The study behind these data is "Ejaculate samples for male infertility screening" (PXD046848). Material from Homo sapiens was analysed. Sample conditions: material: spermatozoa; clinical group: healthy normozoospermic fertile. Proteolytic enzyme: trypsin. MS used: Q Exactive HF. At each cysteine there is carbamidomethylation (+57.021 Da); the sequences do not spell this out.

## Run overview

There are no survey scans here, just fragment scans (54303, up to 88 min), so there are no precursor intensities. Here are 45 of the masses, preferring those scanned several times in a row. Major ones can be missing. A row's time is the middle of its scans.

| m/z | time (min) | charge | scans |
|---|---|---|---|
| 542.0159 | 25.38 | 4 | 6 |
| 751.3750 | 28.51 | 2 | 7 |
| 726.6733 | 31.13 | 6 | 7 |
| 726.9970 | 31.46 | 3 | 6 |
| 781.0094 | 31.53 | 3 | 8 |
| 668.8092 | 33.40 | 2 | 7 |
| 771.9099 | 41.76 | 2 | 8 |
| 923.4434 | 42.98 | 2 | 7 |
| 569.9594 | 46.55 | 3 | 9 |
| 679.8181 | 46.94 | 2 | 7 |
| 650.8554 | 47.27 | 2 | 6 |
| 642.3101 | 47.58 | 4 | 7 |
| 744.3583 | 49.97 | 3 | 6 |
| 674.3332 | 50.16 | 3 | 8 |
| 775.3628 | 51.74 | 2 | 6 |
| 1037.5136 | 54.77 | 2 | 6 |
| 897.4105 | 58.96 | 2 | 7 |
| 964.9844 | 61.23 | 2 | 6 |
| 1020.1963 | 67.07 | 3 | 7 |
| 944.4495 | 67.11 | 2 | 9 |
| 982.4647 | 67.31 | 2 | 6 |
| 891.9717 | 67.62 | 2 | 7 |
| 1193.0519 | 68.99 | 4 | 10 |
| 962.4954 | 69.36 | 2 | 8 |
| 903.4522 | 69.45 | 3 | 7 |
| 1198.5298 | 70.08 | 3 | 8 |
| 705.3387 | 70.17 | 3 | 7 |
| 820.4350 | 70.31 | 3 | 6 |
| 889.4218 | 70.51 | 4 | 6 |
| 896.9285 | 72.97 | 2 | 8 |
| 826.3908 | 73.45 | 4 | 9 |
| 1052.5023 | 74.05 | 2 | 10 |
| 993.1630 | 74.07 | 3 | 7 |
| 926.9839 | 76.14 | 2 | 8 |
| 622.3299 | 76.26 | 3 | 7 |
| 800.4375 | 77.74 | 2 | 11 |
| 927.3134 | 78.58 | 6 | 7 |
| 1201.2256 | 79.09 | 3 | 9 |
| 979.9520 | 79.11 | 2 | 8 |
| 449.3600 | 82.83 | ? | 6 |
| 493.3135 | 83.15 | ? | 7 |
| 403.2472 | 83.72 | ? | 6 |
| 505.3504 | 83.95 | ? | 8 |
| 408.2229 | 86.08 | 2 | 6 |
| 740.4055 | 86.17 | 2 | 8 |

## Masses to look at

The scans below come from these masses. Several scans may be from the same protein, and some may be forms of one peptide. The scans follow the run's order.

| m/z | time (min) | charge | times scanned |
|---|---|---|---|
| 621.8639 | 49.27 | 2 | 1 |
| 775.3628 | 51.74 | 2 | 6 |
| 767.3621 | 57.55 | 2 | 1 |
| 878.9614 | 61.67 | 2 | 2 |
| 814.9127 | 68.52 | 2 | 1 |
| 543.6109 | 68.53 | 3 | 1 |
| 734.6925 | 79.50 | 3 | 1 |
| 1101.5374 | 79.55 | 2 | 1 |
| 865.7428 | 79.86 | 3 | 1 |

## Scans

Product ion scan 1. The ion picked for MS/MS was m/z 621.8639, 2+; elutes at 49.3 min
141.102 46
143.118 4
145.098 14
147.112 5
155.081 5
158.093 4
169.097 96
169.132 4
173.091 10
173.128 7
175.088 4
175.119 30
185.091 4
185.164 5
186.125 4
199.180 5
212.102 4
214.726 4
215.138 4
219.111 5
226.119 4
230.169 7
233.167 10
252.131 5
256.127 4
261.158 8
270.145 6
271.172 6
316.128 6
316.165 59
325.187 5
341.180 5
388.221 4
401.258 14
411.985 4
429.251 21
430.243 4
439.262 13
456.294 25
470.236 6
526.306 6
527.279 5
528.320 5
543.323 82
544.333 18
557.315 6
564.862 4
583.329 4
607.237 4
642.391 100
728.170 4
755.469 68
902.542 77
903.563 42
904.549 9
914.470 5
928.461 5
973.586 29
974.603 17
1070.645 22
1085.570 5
Likeliest peptide: ATPAFLVSPALR
Probability: 99%
Fragment annotation:
* 175.12 = y1+
* 456.29 = y4+
* 543.32 = y5+
* 642.39 = y6+
* 755.47 = y7+
* 902.54 = y8+
* 973.59 = y9+
* 1070.65 = y10+
* 173.09 = b2+
* 270.15 = b3+
* 341.18 = b4+
* 158.09 = y1-NH3+
* 271.17 = y2-NH3+
* 439.26 = y4-NH3+
* 526.31 = y5-NH3+
* 155.08 = b2-H2O+
* 252.13 = b3-H2O+
* 470.24 = b5-H2O+
* 583.33 = b6-H2O+
* 145.10 = a2+
* 141.10 = internal PA-CO
* 169.10 = internal PA
* 185.09 = internal SP
* 219.11 = internal AF
* 256.13 = internal SPA
* 261.16 = internal FL
* 316.17 = internal PAF
* 429.25 = internal PAFL
* 528.32 = internal PAFLV

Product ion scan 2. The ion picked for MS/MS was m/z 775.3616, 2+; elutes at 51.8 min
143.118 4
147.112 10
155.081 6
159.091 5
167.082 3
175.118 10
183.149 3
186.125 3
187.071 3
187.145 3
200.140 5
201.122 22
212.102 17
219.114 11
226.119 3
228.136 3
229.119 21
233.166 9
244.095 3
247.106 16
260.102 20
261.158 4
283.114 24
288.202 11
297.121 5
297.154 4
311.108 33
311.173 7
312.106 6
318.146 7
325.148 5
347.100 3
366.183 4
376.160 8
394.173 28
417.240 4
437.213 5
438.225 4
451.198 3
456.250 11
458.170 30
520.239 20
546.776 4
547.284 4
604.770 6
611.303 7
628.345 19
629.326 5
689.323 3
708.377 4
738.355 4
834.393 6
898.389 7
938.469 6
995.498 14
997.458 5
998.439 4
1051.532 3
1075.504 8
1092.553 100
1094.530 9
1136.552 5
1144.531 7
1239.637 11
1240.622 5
Likeliest peptide: M[Oxidation]YFPGYFPNELR
Probability: 99%
Fragment annotation:
* 175.12 = y1+
* 288.20 = y2+
* 417.24 = y3+
* 628.35 = y5+
* 938.47 = y7+
* 995.50 = y8+
* 1092.55 = y9+
* 546.78 = y9++
* 1239.64 = y10+
* 311.11 = b2+
* 458.17 = b3+
* 611.30 = y5-NH3+
* 1075.50 = y9-NH3+
* 247.11 = b2-CH4SO+
* 394.17 = b3-CH4SO+
* 283.11 = a2+
* 155.08 = internal PG
* 212.10 = internal PN
* 318.15 = internal PGY

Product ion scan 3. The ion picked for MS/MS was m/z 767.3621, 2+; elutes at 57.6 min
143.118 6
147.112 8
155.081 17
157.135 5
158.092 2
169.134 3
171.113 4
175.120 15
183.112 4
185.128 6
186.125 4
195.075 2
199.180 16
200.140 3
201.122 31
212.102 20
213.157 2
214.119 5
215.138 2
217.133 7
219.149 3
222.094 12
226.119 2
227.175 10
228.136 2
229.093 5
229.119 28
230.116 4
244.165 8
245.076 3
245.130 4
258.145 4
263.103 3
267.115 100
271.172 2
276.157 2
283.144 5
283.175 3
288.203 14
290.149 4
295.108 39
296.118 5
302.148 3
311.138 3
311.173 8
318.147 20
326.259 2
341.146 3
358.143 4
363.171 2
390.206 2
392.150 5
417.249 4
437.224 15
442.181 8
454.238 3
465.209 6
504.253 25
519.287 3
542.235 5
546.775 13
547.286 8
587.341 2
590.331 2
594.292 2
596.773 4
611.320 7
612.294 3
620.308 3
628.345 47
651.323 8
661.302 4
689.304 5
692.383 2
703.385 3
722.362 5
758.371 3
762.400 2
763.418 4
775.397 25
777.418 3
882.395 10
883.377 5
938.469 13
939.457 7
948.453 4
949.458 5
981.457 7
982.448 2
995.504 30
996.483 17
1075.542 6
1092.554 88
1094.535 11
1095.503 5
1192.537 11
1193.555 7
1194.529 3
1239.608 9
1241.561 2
Relative to scan 2, this peptide measures about 16.00 Da lighter. The peaks in common include scan 2's y1+, y2+, y3+, y5+, y7+, y8+, y9+ and y9++. Shifted by that mass: that scan's b2+ to 295.11, b3+ to 442.18.
Likeliest peptide: MYFPGYFPNELR
Probability: 99%
Fragment annotation:
* 175.12 = y1+
* 288.20 = y2+
* 417.25 = y3+
* 628.35 = y5+
* 775.40 = y6+
* 938.47 = y7+
* 995.50 = y8+
* 1092.55 = y9+
* 546.78 = y9++
* 1239.61 = y10+
* 620.31 = y10++
* 295.11 = b2+
* 442.18 = b3+
* 158.09 = y1-NH3+
* 271.17 = y2-NH3+
* 611.32 = y5-NH3+
* 1075.54 = y9-NH3+
* 267.12 = a2+
* 758.37 = prec-H2O++
* 155.08 = internal PG
* 212.10 = internal PN
* 217.13 = internal FP-CO
* 245.13 = internal FP
* 283.14 = internal YF-CO
* 302.15 = internal FPG
* 311.14 = internal YF
* 318.15 = internal PGY
* 341.15 = internal PNE

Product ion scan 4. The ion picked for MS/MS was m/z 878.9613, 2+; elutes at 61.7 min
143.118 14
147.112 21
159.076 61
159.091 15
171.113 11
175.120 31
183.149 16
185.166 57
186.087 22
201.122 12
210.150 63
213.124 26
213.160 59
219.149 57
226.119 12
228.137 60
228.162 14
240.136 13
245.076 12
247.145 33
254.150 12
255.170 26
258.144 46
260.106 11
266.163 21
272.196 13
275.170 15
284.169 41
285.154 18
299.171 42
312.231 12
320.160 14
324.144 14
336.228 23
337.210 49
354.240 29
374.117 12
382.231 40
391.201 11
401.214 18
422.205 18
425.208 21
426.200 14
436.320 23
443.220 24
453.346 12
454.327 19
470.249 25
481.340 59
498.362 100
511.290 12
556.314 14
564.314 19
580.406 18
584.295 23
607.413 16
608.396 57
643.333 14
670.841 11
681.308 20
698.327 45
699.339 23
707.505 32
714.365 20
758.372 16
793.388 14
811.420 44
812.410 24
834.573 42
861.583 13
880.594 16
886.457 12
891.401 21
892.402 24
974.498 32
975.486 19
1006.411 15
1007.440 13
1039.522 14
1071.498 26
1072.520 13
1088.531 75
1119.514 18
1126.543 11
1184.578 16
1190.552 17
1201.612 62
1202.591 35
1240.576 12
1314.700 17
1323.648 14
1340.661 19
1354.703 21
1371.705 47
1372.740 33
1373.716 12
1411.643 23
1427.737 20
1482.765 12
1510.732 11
Likeliest peptide: SAVQGLLNYINNWHK
Probability: 99%
Fragment annotation:
* 147.11 = y1+
* 284.17 = y2+
* 470.25 = y3+
* 584.30 = y4+
* 698.33 = y5+
* 811.42 = y6+
* 974.50 = y7+
* 1088.53 = y8+
* 1201.61 = y9+
* 1314.70 = y10+
* 1371.71 = y11+
* 159.08 = b2+
* 258.14 = b3+
* 443.22 = b5+
* 556.31 = b6+
* 266.16 = y2-H2O+
* 681.31 = y5-NH3+
* 1071.50 = y8-NH3+
* 1184.58 = y9-NH3+
* 1354.70 = y11-NH3+
* 1482.77 = y12-NH3+
* 240.14 = b3-H2O+
* 425.21 = b5-H2O+
* 426.20 = b5-NH3+
* 285.15 = internal VQG
* 299.17 = internal AVQ
* 159.09 = immonium W
Probable second peptide in the scan: LVVLDEELEGISPDELKDELPER, 3+, precursor 879.79. Ions: y1+ 175.12, b2+ 213.16, b3+ 312.23, y3+ 401.21, y6+ 758.37, y7+ 886.46, y11+ 1340.66

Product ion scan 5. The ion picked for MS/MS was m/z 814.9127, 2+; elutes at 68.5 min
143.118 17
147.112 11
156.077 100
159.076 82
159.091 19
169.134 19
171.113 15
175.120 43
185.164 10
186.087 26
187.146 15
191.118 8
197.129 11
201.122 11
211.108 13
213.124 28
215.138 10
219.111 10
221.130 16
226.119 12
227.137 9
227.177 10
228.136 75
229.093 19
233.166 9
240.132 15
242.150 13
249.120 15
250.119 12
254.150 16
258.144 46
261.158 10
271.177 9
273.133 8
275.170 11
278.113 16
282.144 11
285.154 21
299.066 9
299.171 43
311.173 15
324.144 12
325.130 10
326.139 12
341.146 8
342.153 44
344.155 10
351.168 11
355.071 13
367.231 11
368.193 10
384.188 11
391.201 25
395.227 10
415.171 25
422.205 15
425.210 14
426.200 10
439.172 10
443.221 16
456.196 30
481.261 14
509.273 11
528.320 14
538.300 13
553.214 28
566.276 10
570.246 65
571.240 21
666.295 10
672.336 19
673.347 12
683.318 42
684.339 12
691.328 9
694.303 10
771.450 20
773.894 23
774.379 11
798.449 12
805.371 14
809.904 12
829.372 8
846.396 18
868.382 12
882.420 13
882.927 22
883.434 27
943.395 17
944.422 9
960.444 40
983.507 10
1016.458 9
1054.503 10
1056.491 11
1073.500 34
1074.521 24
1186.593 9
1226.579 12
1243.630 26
Compared with scan 4, this peptide measures about 128.10 Da lighter. Shared peaks include that scan's b2+, b3+ and b5+. Shifted by that mass: that scan's y2+ to 156.08 (y1+ here), y3+ to 342.15 (y2+ here), y4+ to 456.20 (y3+ here), y6+ to 683.32 (y5+ here), y7+ to 846.40 (y6+ here).
Likeliest peptide: SAVQGLLNYINNWH
Probability: 99%
Fragment annotation:
* 156.08 = y1+
* 342.15 = y2+
* 456.20 = y3+
* 570.25 = y4+
* 683.32 = y5+
* 846.40 = y6+
* 960.44 = y7+
* 1073.50 = y8+
* 1186.59 = y9+
* 1243.63 = y10+
* 159.08 = b2+
* 258.14 = b3+
* 443.22 = b5+
* 324.14 = y2-H2O+
* 439.17 = y3-NH3+
* 553.21 = y4-NH3+
* 666.30 = y5-NH3+
* 829.37 = y6-NH3+
* 943.40 = y7-NH3+
* 1056.49 = y8-NH3+
* 1226.58 = y10-NH3+
* 240.13 = b3-H2O+
* 368.19 = b4-H2O+
* 425.21 = b5-H2O+
* 426.20 = b5-NH3+
* 538.30 = b6-H2O+
* 285.15 = internal VQG
* 299.17 = internal AVQ
* 415.17 = internal NNW
* 159.09 = immonium W

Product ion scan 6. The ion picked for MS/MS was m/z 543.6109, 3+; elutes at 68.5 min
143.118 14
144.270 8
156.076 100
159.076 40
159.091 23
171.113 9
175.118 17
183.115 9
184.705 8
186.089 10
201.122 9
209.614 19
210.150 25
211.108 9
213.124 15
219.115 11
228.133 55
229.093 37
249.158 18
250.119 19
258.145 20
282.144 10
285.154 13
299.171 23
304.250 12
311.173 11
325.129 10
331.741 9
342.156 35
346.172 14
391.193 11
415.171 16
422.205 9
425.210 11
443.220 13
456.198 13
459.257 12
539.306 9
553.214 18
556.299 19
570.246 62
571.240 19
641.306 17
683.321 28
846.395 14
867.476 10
The same neutral mass as scan 5, at another charge and at about the same time. Recurring here: scan 5's b3+, b5+, y1+, y2+, y3+, y4+, y5+ and y6+.
Likeliest peptide: SAVQGLLNYINNWH
Probability: 99%
Fragment annotation:
* 156.08 = y1+
* 342.16 = y2+
* 456.20 = y3+
* 570.25 = y4+
* 683.32 = y5+
* 846.40 = y6+
* 159.08 = b2+
* 258.15 = b3+
* 443.22 = b5+
* 556.30 = b6+
* 553.21 = y4-NH3+
* 425.21 = b5-H2O+
* 143.12 = internal AV-CO
* 171.11 = internal AV
* 228.13 = internal VQ
* 229.09 = internal NN
* 285.15 = internal VQG
* 299.17 = internal AVQ
* 415.17 = internal NNW
* 159.09 = immonium W

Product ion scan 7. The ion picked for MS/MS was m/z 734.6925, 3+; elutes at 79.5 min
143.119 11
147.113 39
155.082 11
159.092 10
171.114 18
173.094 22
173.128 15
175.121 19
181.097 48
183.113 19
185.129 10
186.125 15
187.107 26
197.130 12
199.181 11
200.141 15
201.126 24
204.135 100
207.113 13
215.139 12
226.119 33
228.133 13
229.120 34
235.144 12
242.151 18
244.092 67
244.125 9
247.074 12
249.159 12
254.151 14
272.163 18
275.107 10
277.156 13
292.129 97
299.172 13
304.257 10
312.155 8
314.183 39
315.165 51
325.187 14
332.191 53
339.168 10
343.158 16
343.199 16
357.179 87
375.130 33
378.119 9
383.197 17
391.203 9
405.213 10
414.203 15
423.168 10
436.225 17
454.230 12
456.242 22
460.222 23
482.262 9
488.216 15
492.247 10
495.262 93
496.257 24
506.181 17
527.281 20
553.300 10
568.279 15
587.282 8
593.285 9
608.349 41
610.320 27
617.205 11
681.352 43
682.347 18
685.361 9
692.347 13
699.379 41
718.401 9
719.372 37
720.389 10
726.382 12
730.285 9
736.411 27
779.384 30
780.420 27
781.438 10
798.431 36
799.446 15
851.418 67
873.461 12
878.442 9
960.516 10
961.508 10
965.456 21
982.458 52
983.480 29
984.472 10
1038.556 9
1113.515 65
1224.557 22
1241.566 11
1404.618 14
Likeliest peptide: LDQVATAVYQMMDQLYQGK
Probability: 99%
Fragment annotation:
* 147.11 = y1+
* 204.14 = y2+
* 332.19 = y3+
* 495.26 = y4+
* 608.35 = y5+
* 736.41 = y6+
* 851.42 = y7+
* 982.46 = y8+
* 1113.52 = y9+
* 1241.57 = y10+
* 1404.62 = y11+
* 229.12 = b2+
* 357.18 = b3+
* 456.24 = b4+
* 527.28 = b5+
* 699.38 = b7+
* 798.43 = b8+
* 961.51 = b9+
* 186.13 = y2-H2O+
* 187.11 = y2-NH3+
* 314.18 = y3-H2O+
* 315.17 = y3-NH3+
* 719.37 = y6-NH3+
* 965.46 = y8-NH3+
* 1224.56 = y10-NH3+
* 339.17 = b3-H2O+
* 610.32 = b6-H2O+
* 681.35 = b7-H2O+
* 682.35 = b7-NH3+
* 780.42 = b8-H2O+
* 201.13 = a2+
* 143.12 = internal VA-CO
* 155.08 = internal AT-H2O
* 171.11 = internal VA
* 173.09 = internal AT
* 200.14 = internal QV-CO
* 228.13 = internal QV
* 242.15 = internal QL
* 244.09 = internal DQ
* 247.07 = internal MD
* 249.16 = internal LY-CO
* 254.15 = internal VAT-H2O
* 272.16 = internal VAT
* 277.16 = internal LY
* 292.13 = internal YQ
* 299.17 = internal QVA
* 343.20 = internal VATA
* 378.12 = internal MMD
* 405.21 = internal QLY
* 414.20 = internal DQVA
* 423.17 = internal YQM
* 488.22 = internal MDQL

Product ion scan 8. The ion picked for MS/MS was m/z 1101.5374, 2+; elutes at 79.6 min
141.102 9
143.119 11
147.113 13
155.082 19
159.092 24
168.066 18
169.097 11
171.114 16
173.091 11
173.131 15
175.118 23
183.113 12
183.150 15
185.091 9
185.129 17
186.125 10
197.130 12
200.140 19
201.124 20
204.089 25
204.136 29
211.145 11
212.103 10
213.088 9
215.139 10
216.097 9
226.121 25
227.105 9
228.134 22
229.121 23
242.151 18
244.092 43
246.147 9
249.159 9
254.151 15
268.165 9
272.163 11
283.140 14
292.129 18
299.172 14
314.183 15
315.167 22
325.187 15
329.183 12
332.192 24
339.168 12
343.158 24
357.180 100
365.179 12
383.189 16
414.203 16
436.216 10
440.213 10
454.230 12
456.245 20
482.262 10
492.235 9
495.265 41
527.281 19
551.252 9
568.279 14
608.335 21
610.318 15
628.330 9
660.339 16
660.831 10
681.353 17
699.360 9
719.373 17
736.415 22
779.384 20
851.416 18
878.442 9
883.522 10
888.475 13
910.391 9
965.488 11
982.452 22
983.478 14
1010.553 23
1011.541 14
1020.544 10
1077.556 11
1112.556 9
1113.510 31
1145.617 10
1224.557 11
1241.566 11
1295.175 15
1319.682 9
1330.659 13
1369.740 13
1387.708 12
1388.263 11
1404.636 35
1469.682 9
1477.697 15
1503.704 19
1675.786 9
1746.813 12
The same neutral mass as scan 7, at another charge and at about the same time. Recurring here: scan 7's y3+, y4+, y5+, y7+, y8+, y9+, y10+ and y11+.
Likeliest peptide: LDQVATAVYQMMDQLYQGK
Probability: 99%
Fragment annotation:
* 147.11 = y1+
* 204.14 = y2+
* 332.19 = y3+
* 495.27 = y4+
* 608.34 = y5+
* 851.42 = y7+
* 982.45 = y8+
* 1113.51 = y9+
* 1241.57 = y10+
* 1404.64 = y11+
* 1503.70 = y12+
* 1675.79 = y14+
* 1746.81 = y15+
* 229.12 = b2+
* 357.18 = b3+
* 456.25 = b4+
* 527.28 = b5+
* 628.33 = b6+
* 699.36 = b7+
* 186.13 = y2-H2O+
* 314.18 = y3-H2O+
* 315.17 = y3-NH3+
* 719.37 = y6-NH3+
* 1224.56 = y10-NH3+
* 339.17 = b3-H2O+
* 610.32 = b6-H2O+
* 681.35 = b7-H2O+
* 201.12 = a2+
* 329.18 = a3+
* 254.15 = internal VAT-H2O
* 272.16 = internal VAT
* 299.17 = internal QVA

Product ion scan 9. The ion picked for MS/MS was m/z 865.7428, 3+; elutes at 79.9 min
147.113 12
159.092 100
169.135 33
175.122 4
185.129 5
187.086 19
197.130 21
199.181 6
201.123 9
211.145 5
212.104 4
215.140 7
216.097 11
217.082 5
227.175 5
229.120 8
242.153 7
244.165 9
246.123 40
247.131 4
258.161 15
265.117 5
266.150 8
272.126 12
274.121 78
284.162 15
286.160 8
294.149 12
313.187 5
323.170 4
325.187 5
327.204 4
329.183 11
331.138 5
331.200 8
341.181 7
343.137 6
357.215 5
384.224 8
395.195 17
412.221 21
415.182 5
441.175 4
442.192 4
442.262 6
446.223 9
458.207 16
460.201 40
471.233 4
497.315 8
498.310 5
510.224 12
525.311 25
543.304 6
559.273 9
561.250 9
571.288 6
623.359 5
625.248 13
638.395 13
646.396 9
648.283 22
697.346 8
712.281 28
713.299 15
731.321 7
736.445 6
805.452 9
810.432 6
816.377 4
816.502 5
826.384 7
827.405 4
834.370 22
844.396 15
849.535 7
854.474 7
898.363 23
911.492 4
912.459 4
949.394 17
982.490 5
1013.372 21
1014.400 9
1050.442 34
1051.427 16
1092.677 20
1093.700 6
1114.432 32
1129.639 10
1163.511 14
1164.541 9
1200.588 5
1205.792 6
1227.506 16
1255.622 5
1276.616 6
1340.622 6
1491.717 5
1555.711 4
Likeliest peptide: SWWVGDIPVSGALLTDWSDDTM[Oxidation]K
Probability: 99%
Fragment annotation:
* 147.11 = y1+
* 294.15 = y2+
* 395.20 = y3+
* 510.22 = y4+
* 625.25 = y5+
* 712.28 = y6+
* 898.36 = y7+
* 1013.37 = y8+
* 1114.43 = y9+
* 1227.51 = y10+
* 1340.62 = y11+
* 1555.71 = y14+
* 274.12 = b2+
* 460.20 = b3+
* 559.27 = b4+
* 731.32 = b6+
* 844.40 = b7+
* 1255.62 = b12+
* 331.20 = y3-CH4SO+
* 446.22 = y4-CH4SO+
* 561.25 = y5-CH4SO+
* 648.28 = y6-CH4SO+
* 834.37 = y7-CH4SO+
* 441.18 = y7-NH3++
* 949.39 = y8-CH4SO+
* 1050.44 = y9-CH4SO+
* 1276.62 = y11-CH4SO+
* 442.19 = b3-H2O+
* 713.30 = b6-H2O+
* 826.38 = b7-H2O+
* 246.12 = a2+
* 169.14 = internal PV-CO
* 185.13 = internal AL
* 197.13 = internal PV
* 199.18 = internal LL-CO
* 201.12 = internal DI-CO
* 211.15 = internal IP
* 215.14 = internal LT
* 216.10 = internal SGA
* 217.08 = internal TD
* 227.18 = internal LL
* 229.12 = internal DI
* 266.15 = internal PVS-H2O
* 272.13 = internal VGD
* 284.16 = internal PVS
* 329.18 = internal SGAL
* 341.18 = internal PVSG
* 412.22 = internal PVSGA
* 458.21 = internal WVGD
* 159.09 = immonium W

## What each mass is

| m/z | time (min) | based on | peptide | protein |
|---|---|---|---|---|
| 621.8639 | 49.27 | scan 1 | ATPAFLVSPALR | IZUMO4 |
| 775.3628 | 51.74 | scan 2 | M[Oxidation]YFPGYFPNELR | IZUMO4 |
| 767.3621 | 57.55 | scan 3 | MYFPGYFPNELR | IZUMO4 |
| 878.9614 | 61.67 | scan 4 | SAVQGLLNYINNWHK | IZUMO4 |
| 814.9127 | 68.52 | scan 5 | SAVQGLLNYINNWH | IZUMO4 |
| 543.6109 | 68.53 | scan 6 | SAVQGLLNYINNWH | IZUMO4 |
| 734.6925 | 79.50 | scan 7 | LDQVATAVYQMMDQLYQGK | IZUMO4 |
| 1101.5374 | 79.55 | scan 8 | LDQVATAVYQMMDQLYQGK | IZUMO4 |
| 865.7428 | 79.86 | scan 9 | SWWVGDIPVSGALLTDWSDDTM[Oxidation]K | IZUMO4 |

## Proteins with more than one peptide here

- Scans 1, 2, 3, 4, 5, 6, 7, 8 and 9: 6 peptides of Izumo sperm-egg fusion protein 4 (IZUMO4, Q1ZYL8). These scans cover residues 40-62, 77-107, 165-179 and 199-210 of its 232 residues.